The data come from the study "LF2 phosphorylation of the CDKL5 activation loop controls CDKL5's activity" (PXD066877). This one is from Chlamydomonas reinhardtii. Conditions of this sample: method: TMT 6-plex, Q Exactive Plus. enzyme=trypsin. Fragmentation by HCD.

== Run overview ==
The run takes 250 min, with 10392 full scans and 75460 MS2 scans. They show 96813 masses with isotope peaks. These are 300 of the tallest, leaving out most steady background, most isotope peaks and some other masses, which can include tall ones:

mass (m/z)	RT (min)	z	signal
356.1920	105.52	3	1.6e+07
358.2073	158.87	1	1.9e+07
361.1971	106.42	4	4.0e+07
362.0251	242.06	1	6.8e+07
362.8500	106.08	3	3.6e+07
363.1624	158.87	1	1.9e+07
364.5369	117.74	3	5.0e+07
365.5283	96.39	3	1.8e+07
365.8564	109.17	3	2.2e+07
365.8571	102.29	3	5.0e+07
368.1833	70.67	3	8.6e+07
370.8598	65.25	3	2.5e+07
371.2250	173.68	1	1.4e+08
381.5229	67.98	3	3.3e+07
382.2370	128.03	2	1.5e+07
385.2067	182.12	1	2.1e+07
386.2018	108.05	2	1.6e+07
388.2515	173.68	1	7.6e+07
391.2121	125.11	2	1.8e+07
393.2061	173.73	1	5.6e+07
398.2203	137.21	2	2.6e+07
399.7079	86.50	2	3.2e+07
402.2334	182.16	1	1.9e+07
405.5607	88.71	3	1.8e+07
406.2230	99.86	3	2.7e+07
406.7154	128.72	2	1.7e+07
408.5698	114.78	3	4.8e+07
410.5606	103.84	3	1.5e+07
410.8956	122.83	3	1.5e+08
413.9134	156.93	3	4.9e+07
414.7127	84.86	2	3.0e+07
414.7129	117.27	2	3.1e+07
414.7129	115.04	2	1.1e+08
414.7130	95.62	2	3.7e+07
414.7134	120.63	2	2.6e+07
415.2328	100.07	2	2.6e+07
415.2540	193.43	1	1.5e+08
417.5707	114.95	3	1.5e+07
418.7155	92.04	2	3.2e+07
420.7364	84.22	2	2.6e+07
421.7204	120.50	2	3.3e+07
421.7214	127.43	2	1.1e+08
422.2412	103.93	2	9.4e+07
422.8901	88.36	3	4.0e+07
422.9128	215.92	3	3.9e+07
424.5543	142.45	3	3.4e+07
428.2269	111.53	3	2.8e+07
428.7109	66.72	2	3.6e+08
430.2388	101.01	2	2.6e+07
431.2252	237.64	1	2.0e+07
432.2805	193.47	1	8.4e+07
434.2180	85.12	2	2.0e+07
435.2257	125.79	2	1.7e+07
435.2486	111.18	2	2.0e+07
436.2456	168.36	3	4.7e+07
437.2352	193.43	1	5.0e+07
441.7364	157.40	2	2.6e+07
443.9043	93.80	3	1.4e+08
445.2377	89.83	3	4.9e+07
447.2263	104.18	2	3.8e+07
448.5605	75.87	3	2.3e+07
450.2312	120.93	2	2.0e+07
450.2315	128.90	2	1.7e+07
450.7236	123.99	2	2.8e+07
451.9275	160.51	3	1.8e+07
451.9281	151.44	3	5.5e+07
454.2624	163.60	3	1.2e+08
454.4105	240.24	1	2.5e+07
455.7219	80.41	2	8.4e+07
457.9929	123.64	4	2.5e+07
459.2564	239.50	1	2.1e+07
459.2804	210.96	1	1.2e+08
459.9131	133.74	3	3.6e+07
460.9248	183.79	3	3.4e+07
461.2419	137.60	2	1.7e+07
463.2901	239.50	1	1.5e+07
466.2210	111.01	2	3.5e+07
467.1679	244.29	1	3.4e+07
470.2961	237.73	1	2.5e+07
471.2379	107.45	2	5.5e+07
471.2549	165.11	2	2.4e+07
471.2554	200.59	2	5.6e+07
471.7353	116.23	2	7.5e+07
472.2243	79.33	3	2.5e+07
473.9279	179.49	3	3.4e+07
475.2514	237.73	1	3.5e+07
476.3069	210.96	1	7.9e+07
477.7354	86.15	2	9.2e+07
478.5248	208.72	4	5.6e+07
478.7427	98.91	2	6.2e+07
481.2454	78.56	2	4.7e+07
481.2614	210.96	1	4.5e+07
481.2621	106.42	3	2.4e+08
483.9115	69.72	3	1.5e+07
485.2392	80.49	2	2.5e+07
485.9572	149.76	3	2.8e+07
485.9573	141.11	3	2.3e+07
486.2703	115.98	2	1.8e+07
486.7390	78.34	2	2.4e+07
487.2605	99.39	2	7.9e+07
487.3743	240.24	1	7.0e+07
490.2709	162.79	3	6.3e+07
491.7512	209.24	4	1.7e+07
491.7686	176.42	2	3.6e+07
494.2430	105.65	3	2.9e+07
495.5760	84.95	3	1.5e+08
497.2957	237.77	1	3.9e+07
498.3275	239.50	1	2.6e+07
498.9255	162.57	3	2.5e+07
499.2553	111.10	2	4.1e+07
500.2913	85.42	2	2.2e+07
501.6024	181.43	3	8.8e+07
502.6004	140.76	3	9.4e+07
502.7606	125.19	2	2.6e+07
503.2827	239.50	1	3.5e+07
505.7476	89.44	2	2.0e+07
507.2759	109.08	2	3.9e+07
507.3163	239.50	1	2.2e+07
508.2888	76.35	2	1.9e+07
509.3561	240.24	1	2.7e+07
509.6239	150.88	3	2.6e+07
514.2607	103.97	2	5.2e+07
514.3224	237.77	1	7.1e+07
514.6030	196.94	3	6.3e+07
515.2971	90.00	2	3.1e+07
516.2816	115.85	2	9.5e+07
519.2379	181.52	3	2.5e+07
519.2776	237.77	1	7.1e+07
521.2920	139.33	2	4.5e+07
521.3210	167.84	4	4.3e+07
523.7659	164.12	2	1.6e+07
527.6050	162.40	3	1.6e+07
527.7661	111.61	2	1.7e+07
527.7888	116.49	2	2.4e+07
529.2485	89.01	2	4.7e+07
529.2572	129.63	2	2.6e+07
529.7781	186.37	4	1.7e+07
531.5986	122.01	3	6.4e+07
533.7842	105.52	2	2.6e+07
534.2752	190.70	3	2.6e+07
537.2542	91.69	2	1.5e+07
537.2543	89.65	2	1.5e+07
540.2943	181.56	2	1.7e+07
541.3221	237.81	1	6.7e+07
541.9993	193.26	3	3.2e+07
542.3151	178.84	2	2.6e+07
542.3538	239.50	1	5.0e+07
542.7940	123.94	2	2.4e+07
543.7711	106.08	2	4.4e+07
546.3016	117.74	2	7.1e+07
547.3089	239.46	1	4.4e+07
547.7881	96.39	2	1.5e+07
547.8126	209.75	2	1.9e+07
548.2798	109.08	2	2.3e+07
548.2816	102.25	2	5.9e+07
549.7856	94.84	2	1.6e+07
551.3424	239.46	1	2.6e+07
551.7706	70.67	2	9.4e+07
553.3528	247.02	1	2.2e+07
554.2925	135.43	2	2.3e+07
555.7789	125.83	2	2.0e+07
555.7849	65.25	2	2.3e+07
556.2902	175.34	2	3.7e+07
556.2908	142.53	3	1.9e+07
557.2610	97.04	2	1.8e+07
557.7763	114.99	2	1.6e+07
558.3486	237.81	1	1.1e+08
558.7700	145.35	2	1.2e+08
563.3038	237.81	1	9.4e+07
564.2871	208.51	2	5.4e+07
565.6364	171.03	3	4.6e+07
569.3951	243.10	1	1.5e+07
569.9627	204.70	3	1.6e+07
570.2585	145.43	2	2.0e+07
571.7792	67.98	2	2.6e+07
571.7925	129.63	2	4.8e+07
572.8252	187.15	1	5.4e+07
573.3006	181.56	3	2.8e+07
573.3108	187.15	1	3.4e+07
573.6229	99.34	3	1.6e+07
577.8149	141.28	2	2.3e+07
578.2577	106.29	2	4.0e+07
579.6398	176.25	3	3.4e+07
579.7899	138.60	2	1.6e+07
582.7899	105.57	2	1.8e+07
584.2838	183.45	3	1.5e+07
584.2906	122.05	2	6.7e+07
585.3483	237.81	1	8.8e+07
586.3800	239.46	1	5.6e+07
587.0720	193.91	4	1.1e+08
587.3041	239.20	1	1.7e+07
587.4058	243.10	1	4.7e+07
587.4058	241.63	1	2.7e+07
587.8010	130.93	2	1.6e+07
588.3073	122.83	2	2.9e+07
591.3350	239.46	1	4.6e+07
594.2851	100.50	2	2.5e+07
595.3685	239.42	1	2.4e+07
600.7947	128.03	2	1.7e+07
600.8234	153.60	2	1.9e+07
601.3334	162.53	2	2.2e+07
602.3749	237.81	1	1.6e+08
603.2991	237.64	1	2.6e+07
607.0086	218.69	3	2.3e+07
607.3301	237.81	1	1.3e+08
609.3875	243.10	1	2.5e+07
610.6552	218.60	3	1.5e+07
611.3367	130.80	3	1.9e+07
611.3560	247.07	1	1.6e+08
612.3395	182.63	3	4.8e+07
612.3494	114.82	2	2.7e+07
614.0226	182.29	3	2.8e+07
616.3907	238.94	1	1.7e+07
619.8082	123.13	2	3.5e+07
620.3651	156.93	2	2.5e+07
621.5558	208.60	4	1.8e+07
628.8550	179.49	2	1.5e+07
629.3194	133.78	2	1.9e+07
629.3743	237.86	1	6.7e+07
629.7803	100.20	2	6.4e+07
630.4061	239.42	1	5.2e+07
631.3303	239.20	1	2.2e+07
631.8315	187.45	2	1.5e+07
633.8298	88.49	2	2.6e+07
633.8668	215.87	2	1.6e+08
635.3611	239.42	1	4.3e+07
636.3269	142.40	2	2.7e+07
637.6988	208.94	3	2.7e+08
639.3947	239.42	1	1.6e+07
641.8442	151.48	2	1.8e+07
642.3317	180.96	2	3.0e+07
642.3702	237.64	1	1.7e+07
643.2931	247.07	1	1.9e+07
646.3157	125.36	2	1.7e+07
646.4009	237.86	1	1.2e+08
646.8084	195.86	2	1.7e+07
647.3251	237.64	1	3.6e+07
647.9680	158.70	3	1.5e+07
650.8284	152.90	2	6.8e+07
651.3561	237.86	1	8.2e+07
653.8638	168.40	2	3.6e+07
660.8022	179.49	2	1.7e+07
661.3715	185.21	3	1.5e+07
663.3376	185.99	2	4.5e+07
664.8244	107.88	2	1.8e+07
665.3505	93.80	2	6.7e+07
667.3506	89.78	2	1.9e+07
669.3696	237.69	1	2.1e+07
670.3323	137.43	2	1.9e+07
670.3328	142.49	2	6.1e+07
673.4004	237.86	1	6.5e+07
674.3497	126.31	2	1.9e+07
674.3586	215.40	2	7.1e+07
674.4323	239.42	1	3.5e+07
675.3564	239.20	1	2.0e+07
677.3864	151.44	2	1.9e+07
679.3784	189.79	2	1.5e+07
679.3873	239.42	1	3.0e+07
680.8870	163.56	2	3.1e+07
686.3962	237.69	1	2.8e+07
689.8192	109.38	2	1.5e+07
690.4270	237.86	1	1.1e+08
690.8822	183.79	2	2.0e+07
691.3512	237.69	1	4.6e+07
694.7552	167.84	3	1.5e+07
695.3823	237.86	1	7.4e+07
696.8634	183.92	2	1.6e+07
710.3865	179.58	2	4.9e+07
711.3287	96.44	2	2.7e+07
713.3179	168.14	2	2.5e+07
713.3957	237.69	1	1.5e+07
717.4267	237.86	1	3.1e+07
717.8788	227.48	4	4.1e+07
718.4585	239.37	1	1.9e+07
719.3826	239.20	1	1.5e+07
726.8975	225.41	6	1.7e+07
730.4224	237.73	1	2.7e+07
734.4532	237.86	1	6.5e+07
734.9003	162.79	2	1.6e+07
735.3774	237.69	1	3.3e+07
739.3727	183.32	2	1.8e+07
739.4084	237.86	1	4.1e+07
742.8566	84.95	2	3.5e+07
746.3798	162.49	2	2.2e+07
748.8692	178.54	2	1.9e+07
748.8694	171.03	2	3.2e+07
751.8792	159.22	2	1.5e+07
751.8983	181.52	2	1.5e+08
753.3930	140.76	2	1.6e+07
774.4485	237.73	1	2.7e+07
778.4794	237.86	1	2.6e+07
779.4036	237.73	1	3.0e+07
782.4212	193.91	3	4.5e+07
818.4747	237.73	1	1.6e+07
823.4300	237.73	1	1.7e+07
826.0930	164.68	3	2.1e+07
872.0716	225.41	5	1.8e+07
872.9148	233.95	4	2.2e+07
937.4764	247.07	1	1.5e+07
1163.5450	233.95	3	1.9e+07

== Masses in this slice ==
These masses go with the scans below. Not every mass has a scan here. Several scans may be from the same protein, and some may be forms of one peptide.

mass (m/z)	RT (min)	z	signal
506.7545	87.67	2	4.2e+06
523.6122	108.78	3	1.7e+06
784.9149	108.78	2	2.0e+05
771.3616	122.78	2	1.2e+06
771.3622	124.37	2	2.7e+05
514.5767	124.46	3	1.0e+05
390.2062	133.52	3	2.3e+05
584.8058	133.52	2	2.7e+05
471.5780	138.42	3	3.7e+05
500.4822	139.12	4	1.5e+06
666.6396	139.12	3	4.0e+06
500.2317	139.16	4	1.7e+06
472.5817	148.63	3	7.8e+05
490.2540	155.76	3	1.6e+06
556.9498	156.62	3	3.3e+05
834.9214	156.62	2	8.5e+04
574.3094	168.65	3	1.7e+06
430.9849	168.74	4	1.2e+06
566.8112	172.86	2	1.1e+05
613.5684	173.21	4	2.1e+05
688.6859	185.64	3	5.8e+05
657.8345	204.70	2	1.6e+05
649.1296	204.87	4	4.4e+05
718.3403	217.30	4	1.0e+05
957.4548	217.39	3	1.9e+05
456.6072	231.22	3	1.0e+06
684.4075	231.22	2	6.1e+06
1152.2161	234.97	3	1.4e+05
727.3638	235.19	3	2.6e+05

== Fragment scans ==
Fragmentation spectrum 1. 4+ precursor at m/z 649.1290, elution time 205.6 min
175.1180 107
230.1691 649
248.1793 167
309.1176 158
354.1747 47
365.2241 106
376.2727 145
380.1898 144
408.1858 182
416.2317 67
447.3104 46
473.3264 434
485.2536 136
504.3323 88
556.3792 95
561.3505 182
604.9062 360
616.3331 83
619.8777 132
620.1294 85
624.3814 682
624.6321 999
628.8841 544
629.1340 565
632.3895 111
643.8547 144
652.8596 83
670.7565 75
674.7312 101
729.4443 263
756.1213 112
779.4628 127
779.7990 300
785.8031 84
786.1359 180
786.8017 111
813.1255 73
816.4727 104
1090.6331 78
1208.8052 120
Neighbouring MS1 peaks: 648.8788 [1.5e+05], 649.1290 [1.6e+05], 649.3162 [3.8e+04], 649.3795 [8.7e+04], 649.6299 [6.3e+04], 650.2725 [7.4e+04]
Top candidate: (+229.16)-EGS(+79.97)TGGAGTK(+229.16)PPALK(+229.16)PK(+229.16) as its M+1 isotope (moderate) / (+229.16)-EGST(+79.97)GGAGTK(+229.16)PPALK(+229.16)PK(+229.16) as its M+1 isotope (very weak) / (+229.16)-EGSTGGAGT(+79.97)K(+229.16)PPALK(+229.16)PK(+229.16) as its M+1 isotope (very weak)
Matched peaks under the best match: 624.6321 prec-H3PO4^4+ iso1, 624.3814 prec-H3PO4^4+, 230.1691 intact tag, 473.3264 y_2, 604.9062 y_7^2+, 376.2727 y_1, 643.8547 b_10-H3PO4^2+, 485.2536 b_3-H3PO4, 1208.8052 y_7, 556.3792 y_6^2+, 670.7565 y_14^3+, 416.2317 b_2

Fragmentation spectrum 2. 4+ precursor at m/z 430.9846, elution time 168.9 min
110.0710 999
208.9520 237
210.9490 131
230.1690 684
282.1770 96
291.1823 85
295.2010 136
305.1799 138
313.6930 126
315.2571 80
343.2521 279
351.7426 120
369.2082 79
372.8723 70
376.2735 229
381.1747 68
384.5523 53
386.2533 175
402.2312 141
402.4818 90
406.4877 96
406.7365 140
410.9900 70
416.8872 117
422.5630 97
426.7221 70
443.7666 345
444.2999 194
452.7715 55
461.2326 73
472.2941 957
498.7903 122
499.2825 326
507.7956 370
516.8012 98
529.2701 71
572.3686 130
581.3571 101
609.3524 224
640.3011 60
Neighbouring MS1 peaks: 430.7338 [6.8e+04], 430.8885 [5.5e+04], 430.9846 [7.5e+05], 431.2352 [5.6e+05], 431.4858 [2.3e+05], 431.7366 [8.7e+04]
Top candidate: (+229.16)-LEHQDS(+79.97)LGRK(+229.16) (very strong)
Matched peaks: 110.0710 H immonium, 472.2941 b_2, 230.1690 intact tag, 507.7956 y_7-H3PO4^2+, 443.7666 y_6-H3PO4^2+, 343.2521 b_1, 376.2735 y_1, 609.3524 b_3, 444.2999 a_2, 386.2533 y_5-H3PO4^2+, 406.7365 prec-H3PO4^4+ iso1, 305.1799 b_3^2+, 295.2010 y_3^2+, 572.3686 y_3-NH3, 351.7426 y_4^2+, 581.3571 a_3, 406.4877 prec-H3PO4^4+, 315.2571 a_1, 369.2082 b_4^2+, 461.2326 b_6-H3PO4^2+, 426.7221 b_5^2+

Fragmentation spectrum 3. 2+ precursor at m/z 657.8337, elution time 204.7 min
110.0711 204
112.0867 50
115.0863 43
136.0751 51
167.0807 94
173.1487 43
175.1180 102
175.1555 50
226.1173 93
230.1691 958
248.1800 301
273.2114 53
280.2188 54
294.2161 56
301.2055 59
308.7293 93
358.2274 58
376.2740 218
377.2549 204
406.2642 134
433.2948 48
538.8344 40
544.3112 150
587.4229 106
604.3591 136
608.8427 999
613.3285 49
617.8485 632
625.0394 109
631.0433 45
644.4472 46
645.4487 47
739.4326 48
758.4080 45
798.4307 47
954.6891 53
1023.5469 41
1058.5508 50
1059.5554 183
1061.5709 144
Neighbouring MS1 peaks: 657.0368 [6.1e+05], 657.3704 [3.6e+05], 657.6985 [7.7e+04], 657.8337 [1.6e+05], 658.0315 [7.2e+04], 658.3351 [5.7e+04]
Top candidate: (+229.16)-AGWS(+79.97)GGGGK(+229.16) (very strong)
Matched peaks: 608.8427 prec-H3PO4^2+, 230.1691 intact tag, 376.2740 y_1, 544.3112 b_3, 604.3591 y_5, 301.2055 b_1, 358.2274 b_2, 273.2114 a_1, 613.3285 b_4-H3PO4, 433.2948 y_2

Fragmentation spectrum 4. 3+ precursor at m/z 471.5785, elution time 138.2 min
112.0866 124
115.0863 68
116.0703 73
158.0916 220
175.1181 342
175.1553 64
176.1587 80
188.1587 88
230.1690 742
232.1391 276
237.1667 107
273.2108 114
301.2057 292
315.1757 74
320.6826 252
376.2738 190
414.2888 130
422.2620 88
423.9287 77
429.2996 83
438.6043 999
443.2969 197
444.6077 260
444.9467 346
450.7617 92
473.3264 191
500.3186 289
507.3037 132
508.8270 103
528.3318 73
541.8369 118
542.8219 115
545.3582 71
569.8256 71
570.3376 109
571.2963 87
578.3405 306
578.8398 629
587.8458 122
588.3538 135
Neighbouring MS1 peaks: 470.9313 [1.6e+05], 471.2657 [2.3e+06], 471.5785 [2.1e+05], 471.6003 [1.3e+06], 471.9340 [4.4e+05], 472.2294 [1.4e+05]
Top candidate: (+229.16)-NTGS(+79.97)PSSPK(+229.16) (weak) / (+229.16)-NTGSPSS(+79.97)PK(+229.16) (very weak) / (+229.16)-NT(+79.97)GSPSSPK(+229.16) (very weak)
Matched peaks under the best match: 230.1690 intact tag, 473.3264 y_2, 376.2738 y_1, 237.1667 y_2^2+, 571.2963 b_4-H3PO4

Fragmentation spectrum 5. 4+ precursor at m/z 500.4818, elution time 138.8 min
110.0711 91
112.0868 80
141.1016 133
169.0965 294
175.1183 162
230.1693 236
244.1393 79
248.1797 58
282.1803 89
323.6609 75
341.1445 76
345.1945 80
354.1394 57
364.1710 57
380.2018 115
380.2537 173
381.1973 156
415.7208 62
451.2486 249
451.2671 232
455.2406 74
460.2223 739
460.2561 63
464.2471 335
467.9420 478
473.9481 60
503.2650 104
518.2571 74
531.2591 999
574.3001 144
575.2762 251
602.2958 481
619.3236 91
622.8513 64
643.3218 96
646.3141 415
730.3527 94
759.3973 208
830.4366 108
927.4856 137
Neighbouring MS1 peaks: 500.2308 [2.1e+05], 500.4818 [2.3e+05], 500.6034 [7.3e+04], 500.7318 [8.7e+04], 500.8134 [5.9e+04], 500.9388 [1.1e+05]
Top candidate: (+229.16)-DDAAQAGDPALAGHHS(+79.97)R as its M+1 isotope (very strong)
Matched peaks: 531.2591 b_3, 460.2223 b_2, 602.2958 b_4, 646.3141 y_6-H3PO4, 464.2471 y_9-H3PO4^2+, 169.0965 internal PA, 575.2762 y_5-H3PO4, 230.1693 intact tag, 759.3973 y_7-H3PO4, 175.1183 y_1, 381.1973 y_3-H3PO4, 574.3001 a_4, 927.4856 y_9-H3PO4, 141.1016 internal PA-CO, 380.2018 y_7-H3PO4^2+, 830.4366 y_8-H3PO4, 503.2650 a_3, 730.3527 b_5, 110.0711 H immonium, 282.1803 internal PAL, 112.0868 R-NH3 immonium, 345.1945 b_1, 244.1393 y_2-H3PO4, 341.1445 internal AGDP, 323.6609 y_6-H3PO4^2+, 518.2571 y_4-H3PO4, 415.7208 y_8-H3PO4^2+

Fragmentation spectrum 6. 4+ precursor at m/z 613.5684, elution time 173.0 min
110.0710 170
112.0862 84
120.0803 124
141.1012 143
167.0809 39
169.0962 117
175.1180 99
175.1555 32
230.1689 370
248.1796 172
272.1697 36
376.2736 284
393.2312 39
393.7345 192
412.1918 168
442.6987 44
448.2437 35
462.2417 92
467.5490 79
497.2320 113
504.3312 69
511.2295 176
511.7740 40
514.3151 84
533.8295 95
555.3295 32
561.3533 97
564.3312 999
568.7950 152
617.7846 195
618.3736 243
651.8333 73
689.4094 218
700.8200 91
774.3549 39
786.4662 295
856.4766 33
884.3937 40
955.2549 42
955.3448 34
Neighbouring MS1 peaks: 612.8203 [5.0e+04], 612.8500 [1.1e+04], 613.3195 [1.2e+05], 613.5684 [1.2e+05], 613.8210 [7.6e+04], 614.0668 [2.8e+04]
Top candidate: (+229.16)-S(+79.97)HHAAAHVNPSFVPAGGQK(+229.16) as its M+1 isotope (very strong)
Matched peaks: 230.1689 intact tag, 786.4662 y_6, 376.2736 y_1, 618.3736 y_4, 689.4094 y_5, 617.7846 b_9^2+, 393.7345 y_6^2+, 511.2295 b_7^2+, 110.0710 H immonium, 412.1918 b_9^3+, 568.7950 b_9-H3PO4^2+, 141.1012 internal PA-CO, 120.0803 F immonium, 169.0962 internal PA, 561.3533 y_3, 462.2417 b_7-H3PO4^2+, 700.8200 b_11-H2O^2+, 504.3312 y_2, 442.6987 b_6^2+, 884.3937 b_6, 511.7740 b_8-H3PO4^2+, 774.3549 b_12-H2O^2+

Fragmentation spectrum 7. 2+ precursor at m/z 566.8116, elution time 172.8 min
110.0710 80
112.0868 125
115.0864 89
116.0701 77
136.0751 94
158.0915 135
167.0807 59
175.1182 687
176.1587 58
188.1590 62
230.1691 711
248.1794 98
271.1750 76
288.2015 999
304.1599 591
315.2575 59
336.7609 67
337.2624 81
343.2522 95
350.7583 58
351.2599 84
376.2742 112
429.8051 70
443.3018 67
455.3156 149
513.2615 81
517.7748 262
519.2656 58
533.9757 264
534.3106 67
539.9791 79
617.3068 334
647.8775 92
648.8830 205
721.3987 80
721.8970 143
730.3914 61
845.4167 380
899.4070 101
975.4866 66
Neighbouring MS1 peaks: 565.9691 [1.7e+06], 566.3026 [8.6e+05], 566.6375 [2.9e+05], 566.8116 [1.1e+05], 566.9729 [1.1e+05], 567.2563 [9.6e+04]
Top candidate: (+229.16)-SANDIDIR (very strong)
Matched peaks: 288.2015 y_2, 230.1691 intact tag, 175.1182 y_1, 845.4167 b_6, 617.3068 b_4, 158.0915 y_1-NH3, 112.0868 R-NH3 immonium, 271.1750 y_2-NH3, 730.3914 b_5

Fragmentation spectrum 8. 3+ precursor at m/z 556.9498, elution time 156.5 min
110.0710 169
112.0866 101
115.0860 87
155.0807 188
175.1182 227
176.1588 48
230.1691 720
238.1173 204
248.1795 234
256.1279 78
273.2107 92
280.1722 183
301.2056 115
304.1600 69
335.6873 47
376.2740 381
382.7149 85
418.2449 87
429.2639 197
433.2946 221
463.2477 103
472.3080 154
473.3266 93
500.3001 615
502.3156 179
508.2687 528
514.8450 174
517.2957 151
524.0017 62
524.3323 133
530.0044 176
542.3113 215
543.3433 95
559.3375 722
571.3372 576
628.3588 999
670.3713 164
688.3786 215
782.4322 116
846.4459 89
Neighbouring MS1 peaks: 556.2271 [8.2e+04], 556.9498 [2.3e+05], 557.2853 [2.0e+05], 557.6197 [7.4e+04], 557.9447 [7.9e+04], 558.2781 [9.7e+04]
Top candidate: (+229.16)-AAGAAGPGTEGS(+79.97)GK(+229.16) (very strong)
Matched peaks: 628.3588 b_6, 559.3375 y_4-H3PO4, 230.1691 intact tag, 500.3001 b_4, 571.3372 b_5, 376.2740 y_1, 433.2946 y_2, 688.3786 y_5-H3PO4, 238.1173 internal PGT-H2O, 429.2639 b_3, 155.0807 internal GP, 280.1722 y_4-H3PO4^2+, 502.3156 y_3-H3PO4, 472.3080 a_4, 782.4322 b_8, 301.2056 b_1, 543.3433 a_5, 273.2107 a_1, 846.4459 y_7-H3PO4, 256.1279 internal PGT

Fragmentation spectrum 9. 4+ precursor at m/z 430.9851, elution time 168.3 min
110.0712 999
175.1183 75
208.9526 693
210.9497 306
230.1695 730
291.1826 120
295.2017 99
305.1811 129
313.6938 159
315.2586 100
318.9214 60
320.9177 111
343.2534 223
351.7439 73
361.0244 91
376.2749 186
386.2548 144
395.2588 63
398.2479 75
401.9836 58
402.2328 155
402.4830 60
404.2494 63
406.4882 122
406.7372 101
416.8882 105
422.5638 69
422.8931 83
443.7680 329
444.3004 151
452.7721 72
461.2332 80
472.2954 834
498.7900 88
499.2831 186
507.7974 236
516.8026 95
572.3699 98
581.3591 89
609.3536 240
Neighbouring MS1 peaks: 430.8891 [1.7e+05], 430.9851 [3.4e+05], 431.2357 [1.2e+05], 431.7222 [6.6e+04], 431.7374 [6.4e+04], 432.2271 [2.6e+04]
Same precursor as scan 2. The peaks in common include that scan's b_1, b_2, b_3, b_3^2+, y_1, y_3^2+ and y_4^2+.
Top candidate: (+229.16)-LEHQDS(+79.97)LGRK(+229.16) (very strong)
Matched peaks: 110.0712 H immonium, 472.2954 b_2, 230.1695 intact tag, 443.7680 y_6-H3PO4^2+, 609.3536 b_3, 507.7974 y_7-H3PO4^2+, 343.2534 b_1, 376.2749 y_1, 444.3004 a_2, 386.2548 y_5-H3PO4^2+, 305.1811 b_3^2+, 406.4882 prec-H3PO4^4+, 406.7372 prec-H3PO4^4+ iso1, 315.2586 a_1, 295.2017 y_3^2+, 572.3699 y_3-NH3, 581.3591 a_3, 461.2332 b_6-H3PO4^2+, 351.7439 y_4^2+

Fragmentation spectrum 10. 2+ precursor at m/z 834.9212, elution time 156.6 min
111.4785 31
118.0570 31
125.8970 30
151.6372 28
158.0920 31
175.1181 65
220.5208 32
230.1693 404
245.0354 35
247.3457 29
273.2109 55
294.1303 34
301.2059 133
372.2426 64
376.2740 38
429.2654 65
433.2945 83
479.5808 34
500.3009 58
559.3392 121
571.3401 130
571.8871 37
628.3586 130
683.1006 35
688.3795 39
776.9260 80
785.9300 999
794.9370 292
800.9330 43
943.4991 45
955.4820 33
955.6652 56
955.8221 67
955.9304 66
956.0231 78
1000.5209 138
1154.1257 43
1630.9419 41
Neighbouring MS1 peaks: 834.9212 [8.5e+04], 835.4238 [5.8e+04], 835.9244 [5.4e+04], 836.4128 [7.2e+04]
Same neutral mass as scan 8, at another charge and at about the same time. The peaks in common include that scan's b_1, b_3, b_4, b_5, b_6, y_1 and y_2.
Top candidate: (+229.16)-AAGAAGPGTEGS(+79.97)GK(+229.16) (strong)
Matched peaks: 785.9300 prec-H3PO4^2+, 230.1693 intact tag, 1000.5209 y_9-H3PO4, 301.2059 b_1, 628.3586 b_6, 571.3401 b_5, 559.3392 y_4-H3PO4, 433.2945 y_2, 429.2654 b_3, 372.2426 b_2, 500.3009 b_4, 273.2109 a_1, 943.4991 y_8-H3PO4, 688.3795 y_5-H3PO4, 376.2740 y_1

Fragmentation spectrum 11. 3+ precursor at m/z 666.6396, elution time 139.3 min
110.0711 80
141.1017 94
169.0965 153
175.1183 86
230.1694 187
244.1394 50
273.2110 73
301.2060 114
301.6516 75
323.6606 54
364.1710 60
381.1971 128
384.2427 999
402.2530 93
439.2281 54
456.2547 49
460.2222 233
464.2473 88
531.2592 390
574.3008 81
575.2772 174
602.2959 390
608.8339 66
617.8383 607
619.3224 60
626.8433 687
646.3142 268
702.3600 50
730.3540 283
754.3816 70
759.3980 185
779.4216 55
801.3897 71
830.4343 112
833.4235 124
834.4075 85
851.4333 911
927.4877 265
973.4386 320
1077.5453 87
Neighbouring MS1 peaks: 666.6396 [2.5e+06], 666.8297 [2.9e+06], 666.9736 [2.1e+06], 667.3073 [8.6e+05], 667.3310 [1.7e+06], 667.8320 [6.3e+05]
Top candidate: (+229.16)-DDAAQAGDPALAGHHS(+79.97)R (very strong)
Matched peaks: 531.2592 b_3, 602.2959 b_4, 973.4386 b_8, 730.3540 b_5, 646.3142 y_6-H3PO4, 927.4877 y_9-H3PO4, 460.2222 b_2, 230.1694 intact tag, 759.3980 y_7-H3PO4, 575.2772 y_5-H3PO4, 381.1971 y_3-H3PO4, 830.4343 y_8-H3PO4, 464.2473 y_9-H3PO4^2+, 175.1183 y_1, 574.3008 a_4, 110.0711 H immonium, 801.3897 b_6, 323.6606 y_6-H3PO4^2+, 702.3600 a_5, 244.1394 y_2-H3PO4

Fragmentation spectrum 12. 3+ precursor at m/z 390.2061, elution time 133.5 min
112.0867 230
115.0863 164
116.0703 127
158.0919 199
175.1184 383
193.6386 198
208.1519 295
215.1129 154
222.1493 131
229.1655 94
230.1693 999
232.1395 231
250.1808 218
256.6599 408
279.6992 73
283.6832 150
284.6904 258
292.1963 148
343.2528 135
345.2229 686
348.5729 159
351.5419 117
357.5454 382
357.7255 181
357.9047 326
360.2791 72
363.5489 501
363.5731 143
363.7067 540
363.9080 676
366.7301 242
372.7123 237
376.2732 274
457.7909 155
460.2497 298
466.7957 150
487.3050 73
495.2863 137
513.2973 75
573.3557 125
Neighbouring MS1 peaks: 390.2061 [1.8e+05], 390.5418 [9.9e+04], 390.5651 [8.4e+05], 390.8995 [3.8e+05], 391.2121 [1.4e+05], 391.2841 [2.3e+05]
Top candidate: (+229.16)-RGS(+79.97)VDLGR (very strong)
Matched peaks: 230.1693 intact tag, 345.2229 y_3, 363.7067 b_5-H3PO4^2+, 256.6599 b_3-H3PO4^2+, 175.1184 y_1, 357.5454 prec-H3PO4^3+, 460.2497 y_4, 232.1395 y_2, 112.0867 R-NH3 immonium, 158.0919 y_1-NH3, 193.6386 b_1^2+, 215.1129 y_2-NH3, 222.1493 b_2^2+

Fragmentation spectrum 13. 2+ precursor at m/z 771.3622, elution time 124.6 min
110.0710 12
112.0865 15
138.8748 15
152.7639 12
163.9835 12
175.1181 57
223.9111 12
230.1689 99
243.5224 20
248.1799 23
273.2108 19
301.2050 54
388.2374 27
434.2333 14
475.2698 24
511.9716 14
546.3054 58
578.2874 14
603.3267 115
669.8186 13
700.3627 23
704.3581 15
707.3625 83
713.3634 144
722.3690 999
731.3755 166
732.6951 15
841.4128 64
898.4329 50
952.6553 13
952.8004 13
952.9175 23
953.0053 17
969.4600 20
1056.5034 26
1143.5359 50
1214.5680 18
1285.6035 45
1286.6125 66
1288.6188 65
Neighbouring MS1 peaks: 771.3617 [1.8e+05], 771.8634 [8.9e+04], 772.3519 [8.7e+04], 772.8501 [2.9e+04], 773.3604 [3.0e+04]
Top candidate: (+229.16)-ASSAGPPS(+79.97)GSATSR (strong) / (+229.16)-ASSAGPPSGS(+79.97)ATSR (very weak)
Matched peaks under the best match: 722.3690 prec-H3PO4^2+, 603.3267 b_5, 230.1689 intact tag, 841.4128 y_9-H3PO4, 546.3054 b_4, 175.1181 y_1, 301.2050 b_1, 898.4329 y_10-H3PO4, 1143.5359 y_13-H3PO4, 388.2374 b_2, 1056.5034 y_12-H3PO4, 475.2698 b_3, 273.2108 a_1, 112.0865 R-NH3 immonium, 434.2333 y_4, 578.2874 y_6

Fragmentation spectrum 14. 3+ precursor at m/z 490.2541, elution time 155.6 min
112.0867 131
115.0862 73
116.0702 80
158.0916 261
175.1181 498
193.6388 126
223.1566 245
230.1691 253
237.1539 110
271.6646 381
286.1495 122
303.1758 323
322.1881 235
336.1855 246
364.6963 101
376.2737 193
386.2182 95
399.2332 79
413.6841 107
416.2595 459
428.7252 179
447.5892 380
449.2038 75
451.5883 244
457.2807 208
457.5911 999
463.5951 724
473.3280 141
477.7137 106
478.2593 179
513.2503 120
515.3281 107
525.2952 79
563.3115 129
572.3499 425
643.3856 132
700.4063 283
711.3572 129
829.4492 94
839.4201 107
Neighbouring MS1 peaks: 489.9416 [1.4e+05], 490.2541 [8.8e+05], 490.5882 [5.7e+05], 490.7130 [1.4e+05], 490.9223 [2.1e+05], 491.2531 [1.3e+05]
Top candidate: unidentified

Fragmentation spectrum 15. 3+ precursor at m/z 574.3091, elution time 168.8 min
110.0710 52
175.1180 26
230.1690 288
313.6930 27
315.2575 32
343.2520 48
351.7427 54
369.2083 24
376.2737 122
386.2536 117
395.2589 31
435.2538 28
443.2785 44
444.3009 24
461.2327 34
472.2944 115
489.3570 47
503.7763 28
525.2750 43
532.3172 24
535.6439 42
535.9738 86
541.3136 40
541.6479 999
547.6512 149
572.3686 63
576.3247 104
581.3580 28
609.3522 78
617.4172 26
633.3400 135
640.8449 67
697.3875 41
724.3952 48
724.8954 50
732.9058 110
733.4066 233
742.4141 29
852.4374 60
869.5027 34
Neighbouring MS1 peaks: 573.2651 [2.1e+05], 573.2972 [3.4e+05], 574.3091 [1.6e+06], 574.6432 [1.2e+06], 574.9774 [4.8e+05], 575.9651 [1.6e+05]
The same neutral mass as scan 2, at another charge and at about the same time. Shared peaks include that scan's b_1, b_2, b_3, b_4^2+, y_1 and y_4^2+.
Top candidate: (+229.16)-LEHQDS(+79.97)LGRK(+229.16) (very strong)
Matched peaks: 541.6479 prec-H3PO4^3+, 230.1690 intact tag, 376.2737 y_1, 386.2536 y_5-H3PO4^2+, 472.2944 b_2, 576.3247 y_8-H3PO4^2+, 609.3522 b_3, 640.8449 y_9-H3PO4^2+, 572.3686 y_3-NH3, 852.4374 b_5, 351.7427 y_4^2+, 110.0710 H immonium, 343.2520 b_1, 461.2327 b_6-H3PO4^2+, 315.2575 a_1, 581.3580 a_3, 369.2083 b_4^2+, 444.3009 a_2

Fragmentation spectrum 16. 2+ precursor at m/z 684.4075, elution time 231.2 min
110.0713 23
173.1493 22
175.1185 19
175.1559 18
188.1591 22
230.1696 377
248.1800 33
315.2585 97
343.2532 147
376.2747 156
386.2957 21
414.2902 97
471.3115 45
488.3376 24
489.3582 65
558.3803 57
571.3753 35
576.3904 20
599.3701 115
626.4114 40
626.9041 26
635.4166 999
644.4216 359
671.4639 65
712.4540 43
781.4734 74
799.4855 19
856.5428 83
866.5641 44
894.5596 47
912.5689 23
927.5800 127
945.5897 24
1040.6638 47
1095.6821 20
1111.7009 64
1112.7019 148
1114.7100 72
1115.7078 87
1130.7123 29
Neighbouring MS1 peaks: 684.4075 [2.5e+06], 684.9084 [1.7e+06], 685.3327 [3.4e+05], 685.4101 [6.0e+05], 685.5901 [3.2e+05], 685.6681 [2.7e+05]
Top candidate: (+229.16)-LAGQLS(+79.97)IK(+229.16) (very strong)
Matched peaks: 635.4166 prec-H3PO4^2+, 230.1696 intact tag, 376.2747 y_1, 343.2532 b_1, 927.5800 y_7-H3PO4, 599.3701 b_4, 315.2585 a_1, 414.2902 b_2, 856.5428 y_6-H3PO4, 781.4734 b_6-H3PO4, 489.3582 y_2, 671.4639 y_4-H3PO4, 558.3803 y_3-H3PO4, 894.5596 b_7-H3PO4, 471.3115 b_3, 712.4540 b_5, 571.3753 a_4, 386.2957 a_2

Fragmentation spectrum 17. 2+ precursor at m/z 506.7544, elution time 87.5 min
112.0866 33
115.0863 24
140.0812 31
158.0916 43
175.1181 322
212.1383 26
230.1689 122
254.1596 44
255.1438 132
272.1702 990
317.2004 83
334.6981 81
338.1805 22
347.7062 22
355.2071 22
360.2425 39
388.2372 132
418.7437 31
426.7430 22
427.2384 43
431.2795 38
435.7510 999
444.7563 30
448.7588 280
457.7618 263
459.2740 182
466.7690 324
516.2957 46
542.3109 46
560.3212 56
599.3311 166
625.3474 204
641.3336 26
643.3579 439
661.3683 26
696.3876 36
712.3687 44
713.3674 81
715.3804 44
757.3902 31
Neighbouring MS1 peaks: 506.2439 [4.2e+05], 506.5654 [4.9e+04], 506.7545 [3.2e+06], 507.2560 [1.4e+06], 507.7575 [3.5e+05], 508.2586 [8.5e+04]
Top candidate: (+229.16)-SAATT(+79.97)PR (very strong)
Matched peaks: 272.1702 y_2, 643.3579 b_5-H3PO4, 175.1181 y_1, 457.7618 prec-H3PO4^2+, 459.2740 b_3, 255.1438 y_2-NH3, 388.2372 b_2, 230.1689 intact tag, 317.2004 b_1, 560.3212 b_4, 542.3109 b_4-H2O, 254.1596 y_2-H2O, 158.0916 y_1-NH3, 360.2425 a_2, 431.2795 a_3, 112.0866 R-NH3 immonium, 355.2071 y_3-H3PO4

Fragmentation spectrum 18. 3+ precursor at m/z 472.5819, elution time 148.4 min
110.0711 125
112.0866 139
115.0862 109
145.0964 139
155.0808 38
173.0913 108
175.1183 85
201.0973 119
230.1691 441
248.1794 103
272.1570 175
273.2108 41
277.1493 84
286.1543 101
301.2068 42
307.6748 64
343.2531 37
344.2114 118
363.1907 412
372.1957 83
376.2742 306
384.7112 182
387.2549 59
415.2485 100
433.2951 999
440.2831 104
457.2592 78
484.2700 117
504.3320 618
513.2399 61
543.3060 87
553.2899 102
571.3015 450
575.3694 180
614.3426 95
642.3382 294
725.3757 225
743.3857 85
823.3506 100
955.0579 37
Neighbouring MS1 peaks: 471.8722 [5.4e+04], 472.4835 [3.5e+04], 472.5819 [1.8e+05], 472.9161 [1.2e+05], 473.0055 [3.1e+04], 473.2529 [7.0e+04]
Top candidate: (+229.16)-NAS(+79.97)SATAAGK(+229.16) (moderate) / (+229.16)-NASS(+79.97)ATAAGK(+229.16) (very weak)
Matched peaks under the best match: 433.2951 y_2, 504.3320 y_3, 571.3015 b_4-H3PO4, 230.1691 intact tag, 376.2742 y_1, 642.3382 b_5-H3PO4, 575.3694 y_4, 145.0964 internal AT-CO, 344.2114 b_1, 484.2700 b_3-H3PO4, 173.0913 internal AT, 415.2485 b_2, 823.3506 b_6-H2O, 743.3857 b_6-H3PO4, 387.2549 a_2, 155.0808 internal AT-H2O

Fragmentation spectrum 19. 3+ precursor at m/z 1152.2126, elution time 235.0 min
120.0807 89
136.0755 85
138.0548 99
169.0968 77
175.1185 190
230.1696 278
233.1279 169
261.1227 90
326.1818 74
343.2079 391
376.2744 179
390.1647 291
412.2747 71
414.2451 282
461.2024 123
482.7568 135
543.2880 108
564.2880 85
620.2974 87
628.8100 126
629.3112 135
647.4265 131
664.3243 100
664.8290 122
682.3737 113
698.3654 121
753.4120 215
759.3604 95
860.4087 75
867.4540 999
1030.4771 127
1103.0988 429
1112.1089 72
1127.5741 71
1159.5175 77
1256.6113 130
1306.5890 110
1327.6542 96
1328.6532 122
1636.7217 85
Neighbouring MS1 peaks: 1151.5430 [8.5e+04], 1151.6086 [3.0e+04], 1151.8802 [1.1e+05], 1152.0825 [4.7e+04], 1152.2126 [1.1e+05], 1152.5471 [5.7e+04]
Top candidate: (+229.16)-FFGTANPYEALEALSNQFESM(+15.99)TSEEAPAR as its M+2 isotope (strong)
Matched peaks: 867.4540 b_6, 343.2079 y_3, 390.1647 internal PYE, 414.2451 y_4, 230.1696 intact tag, 753.4120 b_5, 175.1185 y_1, 233.1279 internal PY-CO, 1256.6113 b_9, 1030.4771 y_10-CH4SO, 461.2024 internal PYEA, 1328.6532 b_10 iso1, 682.3737 b_4, 1306.5890 y_12-CH4SO, 543.2880 y_5, 1327.6542 b_10, 759.3604 y_7, 261.1227 internal PY, 120.0807 F immonium, 136.0755 Y immonium, 1159.5175 y_11-CH4SO, 169.0968 internal AP, 860.4087 y_8, 326.1818 y_3-NH3, 1127.5741 b_8

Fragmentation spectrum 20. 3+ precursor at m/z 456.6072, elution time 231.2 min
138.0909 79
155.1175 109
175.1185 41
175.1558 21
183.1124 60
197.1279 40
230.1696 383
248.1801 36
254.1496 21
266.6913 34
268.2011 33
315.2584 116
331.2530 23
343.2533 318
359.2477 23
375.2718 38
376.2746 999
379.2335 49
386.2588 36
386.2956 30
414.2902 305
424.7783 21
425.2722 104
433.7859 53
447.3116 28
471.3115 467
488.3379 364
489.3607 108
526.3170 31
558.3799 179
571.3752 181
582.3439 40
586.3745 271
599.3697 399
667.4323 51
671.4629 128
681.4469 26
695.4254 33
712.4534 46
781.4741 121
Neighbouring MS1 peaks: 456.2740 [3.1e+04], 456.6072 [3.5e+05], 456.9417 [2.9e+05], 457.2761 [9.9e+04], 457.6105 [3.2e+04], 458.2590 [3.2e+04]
The same neutral mass as scan 16, in a different charge state and at about the same time. Shared peaks include that scan's b_1, b_2, b_3, b_4, b_5, y_1 and y_2.
Top candidate: (+229.16)-LAGQLS(+79.97)IK(+229.16) (very strong)
Matched peaks: 376.2746 y_1, 471.3115 b_3, 599.3697 b_4, 230.1696 intact tag, 343.2533 b_1, 414.2902 b_2, 571.3752 a_4, 558.3799 y_3-H3PO4, 671.4629 y_4-H3PO4, 781.4741 b_6-H3PO4, 315.2584 a_1, 489.3607 y_2, 712.4534 b_5, 582.3439 b_4-NH3, 695.4254 b_5-NH3, 386.2956 a_2, 359.2477 y_1-NH3

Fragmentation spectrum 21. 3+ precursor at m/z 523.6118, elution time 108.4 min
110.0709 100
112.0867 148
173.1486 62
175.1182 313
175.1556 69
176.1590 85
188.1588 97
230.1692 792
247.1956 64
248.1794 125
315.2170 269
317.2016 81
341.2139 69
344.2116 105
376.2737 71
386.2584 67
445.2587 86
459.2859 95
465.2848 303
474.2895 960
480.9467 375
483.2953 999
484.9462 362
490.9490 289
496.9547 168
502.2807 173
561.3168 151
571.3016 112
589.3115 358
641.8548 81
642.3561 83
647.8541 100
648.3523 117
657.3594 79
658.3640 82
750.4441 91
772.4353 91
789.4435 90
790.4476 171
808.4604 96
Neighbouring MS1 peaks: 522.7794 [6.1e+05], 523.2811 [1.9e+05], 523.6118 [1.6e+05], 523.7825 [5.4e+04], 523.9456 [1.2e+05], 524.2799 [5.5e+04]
Top candidate: (+229.16)-NTGSPSS(+79.97)PK(+229.16)R (strong) / (+229.16)-NTGSPS(+79.97)SPK(+229.16)R (very weak)
Matched peaks under the best match: 474.2895 a_3, 230.1692 intact tag, 589.3115 b_4, 175.1182 y_1, 490.9490 prec-H3PO4^3+, 315.2170 y_3^2+, 502.2807 b_3, 561.3168 a_4, 112.0867 R-NH3 immonium, 571.3016 b_4-H2O, 344.2116 b_1, 445.2587 b_2

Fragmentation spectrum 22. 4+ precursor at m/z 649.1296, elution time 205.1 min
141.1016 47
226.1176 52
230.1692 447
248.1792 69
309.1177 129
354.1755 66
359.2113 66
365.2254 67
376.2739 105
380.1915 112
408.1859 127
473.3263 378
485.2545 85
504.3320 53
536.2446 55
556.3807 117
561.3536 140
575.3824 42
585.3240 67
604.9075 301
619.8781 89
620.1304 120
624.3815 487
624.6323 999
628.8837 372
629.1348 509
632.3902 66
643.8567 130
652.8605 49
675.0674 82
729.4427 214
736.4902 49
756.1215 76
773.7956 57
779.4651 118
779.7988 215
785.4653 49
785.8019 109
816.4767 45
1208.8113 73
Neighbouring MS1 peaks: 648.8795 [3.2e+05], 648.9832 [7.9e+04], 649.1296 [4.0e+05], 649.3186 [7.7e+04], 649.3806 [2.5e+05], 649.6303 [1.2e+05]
Top candidate: (+229.16)-EGS(+79.97)TGGAGTK(+229.16)PPALK(+229.16)PK(+229.16) as its M+1 isotope (moderate) / (+229.16)-EGST(+79.97)GGAGTK(+229.16)PPALK(+229.16)PK(+229.16) as its M+1 isotope (very weak) / (+229.16)-EGSTGGAGT(+79.97)K(+229.16)PPALK(+229.16)PK(+229.16) as its M+1 isotope (very weak)
Matched peaks under the best match: 624.6323 prec-H3PO4^4+ iso1, 624.3815 prec-H3PO4^4+, 230.1692 intact tag, 473.3263 y_2, 604.9075 y_7^2+, 643.8567 b_10-H3PO4^2+, 556.3807 y_6^2+, 376.2739 y_1, 485.2545 b_3-H3PO4, 1208.8113 y_7, 359.2113 b_1, 736.4902 internal PPALK(+229.16), 575.3824 y_10^3+

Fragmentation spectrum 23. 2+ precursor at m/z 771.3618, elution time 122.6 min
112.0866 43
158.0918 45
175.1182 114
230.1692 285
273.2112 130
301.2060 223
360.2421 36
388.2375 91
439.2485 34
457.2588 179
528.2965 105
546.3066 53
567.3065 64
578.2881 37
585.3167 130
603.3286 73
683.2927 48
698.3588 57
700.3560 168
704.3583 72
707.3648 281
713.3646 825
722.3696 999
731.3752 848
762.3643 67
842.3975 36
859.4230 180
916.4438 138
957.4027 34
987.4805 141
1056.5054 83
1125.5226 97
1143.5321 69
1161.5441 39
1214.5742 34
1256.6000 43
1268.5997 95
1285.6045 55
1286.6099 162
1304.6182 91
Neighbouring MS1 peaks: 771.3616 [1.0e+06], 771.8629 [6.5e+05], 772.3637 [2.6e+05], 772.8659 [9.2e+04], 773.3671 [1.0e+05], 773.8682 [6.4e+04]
The same precursor as scan 13, but 2 min earlier. A modification may sit on another residue here, which would move the fragments between the two sites. Recurring here: scan 13's b_1, b_2, y_1 and y_6.
Top candidate: (+229.16)-ASS(+79.97)AGPPSGSATSR (very strong)
Matched peaks: 722.3696 prec-H3PO4^2+, 230.1692 intact tag, 301.2060 b_1, 859.4230 y_9, 457.2588 b_3-H3PO4, 987.4805 y_11, 916.4438 y_10, 273.2112 a_1, 585.3167 b_5-H3PO4, 175.1182 y_1, 528.2965 b_4-H3PO4, 388.2375 b_2, 1056.5054 y_12-H3PO4, 1143.5321 y_13-H3PO4, 762.3643 y_8, 683.2927 b_5, 158.0918 y_1-NH3, 112.0866 R-NH3 immonium, 578.2881 y_6, 360.2421 a_2, 842.3975 y_9-NH3

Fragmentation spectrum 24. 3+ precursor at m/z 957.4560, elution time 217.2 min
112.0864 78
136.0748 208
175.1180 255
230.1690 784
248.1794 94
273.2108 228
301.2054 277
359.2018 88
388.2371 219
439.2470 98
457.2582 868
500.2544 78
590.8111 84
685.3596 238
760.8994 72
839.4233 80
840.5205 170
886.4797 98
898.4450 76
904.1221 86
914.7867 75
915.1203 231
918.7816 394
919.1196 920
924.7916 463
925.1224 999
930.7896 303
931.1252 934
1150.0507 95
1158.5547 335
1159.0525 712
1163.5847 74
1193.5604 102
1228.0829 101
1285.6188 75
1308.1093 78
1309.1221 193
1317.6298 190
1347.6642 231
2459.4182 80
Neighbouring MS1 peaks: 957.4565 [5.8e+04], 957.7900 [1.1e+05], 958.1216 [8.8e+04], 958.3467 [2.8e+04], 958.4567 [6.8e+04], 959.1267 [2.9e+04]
Top candidate: (+229.16)-ASS(+79.97)PFGGYGSGAASPSPGQGRPQTPSR (strong)
Matched peaks: 925.1224 prec-H3PO4^3+ iso1, 457.2582 b_3-H3PO4, 230.1690 intact tag, 1159.0525 y_24^2+ iso1, 924.7916 prec-H3PO4^3+, 1158.5547 y_24^2+, 301.2054 b_1, 175.1180 y_1, 685.3596 y_6, 1347.6642 y_13-NH3, 273.2108 a_1, 388.2371 b_2, 136.0748 Y immonium, 1150.0507 y_24-NH3^2+, 359.2018 y_3, 590.8111 y_11^2+, 112.0864 R-NH3 immonium, 1163.5847 y_11-NH3

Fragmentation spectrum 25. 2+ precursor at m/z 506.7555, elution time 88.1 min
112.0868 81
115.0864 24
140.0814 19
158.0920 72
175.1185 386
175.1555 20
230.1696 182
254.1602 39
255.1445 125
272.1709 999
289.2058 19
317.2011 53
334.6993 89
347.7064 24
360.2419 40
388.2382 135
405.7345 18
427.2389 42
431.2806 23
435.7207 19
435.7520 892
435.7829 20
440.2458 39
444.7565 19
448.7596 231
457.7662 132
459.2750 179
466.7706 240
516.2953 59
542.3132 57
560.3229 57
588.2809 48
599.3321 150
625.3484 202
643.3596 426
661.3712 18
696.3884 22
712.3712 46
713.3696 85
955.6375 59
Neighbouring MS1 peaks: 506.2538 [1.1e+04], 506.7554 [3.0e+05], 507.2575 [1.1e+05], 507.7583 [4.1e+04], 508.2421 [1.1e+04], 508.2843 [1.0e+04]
Same precursor as scan 17. Shared peaks include that scan's b_1, b_2, b_3, b_4, y_1 and y_2.
Top candidate: (+229.16)-SAATT(+79.97)PR (very strong)
Matched peaks: 272.1709 y_2, 643.3596 b_5-H3PO4, 175.1185 y_1, 230.1696 intact tag, 459.2750 b_3, 388.2382 b_2, 457.7662 prec-H3PO4^2+, 255.1445 y_2-NH3, 112.0868 R-NH3 immonium, 158.0920 y_1-NH3, 542.3132 b_4-H2O, 560.3229 b_4, 317.2011 b_1, 360.2419 a_2, 254.1602 y_2-H2O, 431.2806 a_3, 289.2058 a_1

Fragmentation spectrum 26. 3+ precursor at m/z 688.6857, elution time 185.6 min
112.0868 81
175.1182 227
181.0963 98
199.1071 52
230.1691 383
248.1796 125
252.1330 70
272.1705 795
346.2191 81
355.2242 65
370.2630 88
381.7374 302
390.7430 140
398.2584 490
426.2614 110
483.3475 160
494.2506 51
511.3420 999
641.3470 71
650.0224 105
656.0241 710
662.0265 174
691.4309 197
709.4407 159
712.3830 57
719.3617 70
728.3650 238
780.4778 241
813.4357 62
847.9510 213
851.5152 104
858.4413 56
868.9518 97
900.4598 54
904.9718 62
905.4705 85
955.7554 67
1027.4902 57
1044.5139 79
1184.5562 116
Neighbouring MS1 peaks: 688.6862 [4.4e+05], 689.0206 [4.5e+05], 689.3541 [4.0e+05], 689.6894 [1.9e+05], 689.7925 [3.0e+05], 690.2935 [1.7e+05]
Top candidate: (+229.16)-PAIPTAAAGSSTASGRS(+79.97)PR (strong)
Matched peaks: 511.3420 b_3, 272.1705 y_2, 656.0241 prec-H3PO4^3+, 398.2584 b_2, 230.1691 intact tag, 780.4778 b_6, 728.3650 y_16-H3PO4^2+, 175.1182 y_1, 847.9510 b_17-H3PO4^2+, 691.4309 b_5-H2O, 483.3475 a_3, 709.4407 b_5, 851.5152 b_7, 181.0963 internal PT-H2O, 370.2630 a_2, 112.0868 R-NH3 immonium, 1044.5139 y_11-H3PO4, 641.3470 y_6-H3PO4, 813.4357 b_16^2+, 712.3830 y_7-H3PO4, 900.4598 y_9-H3PO4, 199.1071 internal PT, 494.2506 y_10-H3PO4^2+

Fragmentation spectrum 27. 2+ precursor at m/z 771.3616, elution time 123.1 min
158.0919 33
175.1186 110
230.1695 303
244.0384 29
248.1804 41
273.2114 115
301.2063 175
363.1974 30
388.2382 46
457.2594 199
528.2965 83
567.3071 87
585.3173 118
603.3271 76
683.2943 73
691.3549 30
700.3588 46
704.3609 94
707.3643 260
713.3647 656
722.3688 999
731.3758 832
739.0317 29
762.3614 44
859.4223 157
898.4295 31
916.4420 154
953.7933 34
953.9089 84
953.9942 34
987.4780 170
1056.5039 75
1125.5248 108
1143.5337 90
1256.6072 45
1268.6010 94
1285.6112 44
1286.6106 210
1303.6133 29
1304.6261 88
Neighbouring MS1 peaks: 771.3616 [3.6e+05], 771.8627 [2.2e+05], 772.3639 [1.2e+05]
Same precursor as scan 23. Shared peaks include that scan's b_1, b_2, b_5, y_1, y_9, y_10 and y_11.
Top candidate: (+229.16)-ASS(+79.97)AGPPSGSATSR (very strong)
Matched peaks: 722.3688 prec-H3PO4^2+, 230.1695 intact tag, 457.2594 b_3-H3PO4, 301.2063 b_1, 987.4780 y_11, 859.4223 y_9, 916.4420 y_10, 585.3173 b_5-H3PO4, 273.2114 a_1, 175.1186 y_1, 1143.5337 y_13-H3PO4, 528.2965 b_4-H3PO4, 1056.5039 y_12-H3PO4, 683.2943 b_5, 388.2382 b_2, 158.0919 y_1-NH3, 898.4295 y_10-H2O, 363.1974 y_3

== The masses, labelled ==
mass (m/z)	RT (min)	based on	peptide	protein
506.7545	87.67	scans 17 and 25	(+229.16)-SAATT(+79.97)PR	Cyclic nucleotide-binding domain-containing protein (A0A2K3DLJ1)
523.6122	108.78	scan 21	(+229.16)-NTGSPSS(+79.97)PK(+229.16)R (site uncertain)	Cyclic nucleotide-binding domain-containing protein (A0A2K3DLJ1)
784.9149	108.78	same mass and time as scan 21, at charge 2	(+229.16)-NTGSPSS(+79.97)PK(+229.16)R (site uncertain)	Cyclic nucleotide-binding domain-containing protein (A0A2K3DLJ1)
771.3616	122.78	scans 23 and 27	(+229.16)-ASS(+79.97)AGPPSGSATSR	Uncharacterized protein (A0A2K3DRH4)
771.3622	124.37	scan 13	(+229.16)-ASSAGPPS(+79.97)GSATSR (site uncertain)	Uncharacterized protein (A0A2K3DRH4)
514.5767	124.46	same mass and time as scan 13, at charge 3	(+229.16)-ASSAGPPS(+79.97)GSATSR (site uncertain)	Uncharacterized protein (A0A2K3DRH4)
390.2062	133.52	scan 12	(+229.16)-RGS(+79.97)VDLGR	BTB domain-containing protein (A0A2K3D928)
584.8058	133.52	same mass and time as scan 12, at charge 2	(+229.16)-RGS(+79.97)VDLGR	BTB domain-containing protein (A0A2K3D928)
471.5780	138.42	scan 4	(+229.16)-NTGS(+79.97)PSSPK(+229.16) (site uncertain)	Cyclic nucleotide-binding domain-containing protein (A0A2K3DLJ1)
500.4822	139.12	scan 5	(+229.16)-DDAAQAGDPALAGHHS(+79.97)R as its M+1 isotope	Uncharacterized protein (A0A2K3DVV8)
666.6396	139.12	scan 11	(+229.16)-DDAAQAGDPALAGHHS(+79.97)R	Uncharacterized protein (A0A2K3DVV8)
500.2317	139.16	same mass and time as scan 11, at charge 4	(+229.16)-DDAAQAGDPALAGHHS(+79.97)R	Uncharacterized protein (A0A2K3DVV8)
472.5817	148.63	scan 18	(+229.16)-NAS(+79.97)SATAAGK(+229.16) (site uncertain)	Cyclic nucleotide-binding domain-containing protein (A0A2K3DLJ1)
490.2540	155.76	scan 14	no label	-
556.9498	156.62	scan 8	(+229.16)-AAGAAGPGTEGS(+79.97)GK(+229.16)	Cyclic nucleotide-binding domain-containing protein (A0A2K3DLJ1)
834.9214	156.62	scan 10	(+229.16)-AAGAAGPGTEGS(+79.97)GK(+229.16)	Cyclic nucleotide-binding domain-containing protein (A0A2K3DLJ1)
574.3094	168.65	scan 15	(+229.16)-LEHQDS(+79.97)LGRK(+229.16)	Uncharacterized protein (A0A2K3CVY4)
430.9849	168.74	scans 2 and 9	(+229.16)-LEHQDS(+79.97)LGRK(+229.16)	Uncharacterized protein (A0A2K3CVY4)
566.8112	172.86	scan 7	(+229.16)-SANDIDIR	Uncharacterized protein (A8IKR9)
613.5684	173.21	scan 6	(+229.16)-S(+79.97)HHAAAHVNPSFVPAGGQK(+229.16) as its M+1 isotope	Uncharacterized protein (A0A2K3DVV8)
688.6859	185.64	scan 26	(+229.16)-PAIPTAAAGSSTASGRS(+79.97)PR	Cyclic nucleotide-binding domain-containing protein (A0A2K3DLJ1)
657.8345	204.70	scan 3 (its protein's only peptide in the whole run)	(+229.16)-AGWS(+79.97)GGGGK(+229.16)	Uncharacterized protein (A0A2K3DI61) (rests on one peptide)
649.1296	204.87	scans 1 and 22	(+229.16)-EGS(+79.97)TGGAGTK(+229.16)PPALK(+229.16)PK(+229.16) as its M+1 isotope (site uncertain)	Uncharacterized protein (A0A2K3CVY4)
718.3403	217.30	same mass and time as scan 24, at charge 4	(+229.16)-ASS(+79.97)PFGGYGSGAASPSPGQGRPQTPSR	BTB domain-containing protein (A0A2K3D928)
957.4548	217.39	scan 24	(+229.16)-ASS(+79.97)PFGGYGSGAASPSPGQGRPQTPSR	BTB domain-containing protein (A0A2K3D928)
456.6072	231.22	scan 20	(+229.16)-LAGQLS(+79.97)IK(+229.16)	Uncharacterized protein (A0A2K3DVV8)
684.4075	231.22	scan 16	(+229.16)-LAGQLS(+79.97)IK(+229.16)	Uncharacterized protein (A0A2K3DVV8)
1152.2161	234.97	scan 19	(+229.16)-FFGTANPYEALEALSNQFESM(+15.99)TSEEAPAR as its M+2 isotope	Uncharacterized protein (A8IKR9)
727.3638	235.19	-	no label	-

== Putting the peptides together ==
- Scans 1, 2, 9, 15 and 22: 2 peptides of Uncharacterized protein (CHLRE_16g680342v5, A0A2K3CVY4). These scans cover residues 557-566 and 568-584 of its 585 residues.
- Scans 4, 8, 10, 17, 18, 21, 25 and 26: 6 peptides of Cyclic nucleotide-binding domain-containing protein (CHLRE_07g354650v5, A0A2K3DLJ1). These scans cover residues 2248-2257, 2748-2761, 3433-3451 and 3458-3474 of its 3624 residues.
- Scans 5, 6, 11, 16 and 20: 3 peptides of Uncharacterized protein (CHLRE_03g153700v5, A0A2K3DVV8). These scans cover residues 148-164, 346-364 and 524-531 of its 556 residues.
- Scans 7 and 19: 2 peptides of Uncharacterized protein (CHLRE_12g511050v5, A8IKR9). These scans cover residues 16-23 and 105-133 of its 346 residues.
- Scans 12 and 24: 2 peptides of BTB domain-containing protein (CHLRE_10g419850v5, A0A2K3D928). These scans cover residues 460-486 and 1179-1186 of its 1244 residues.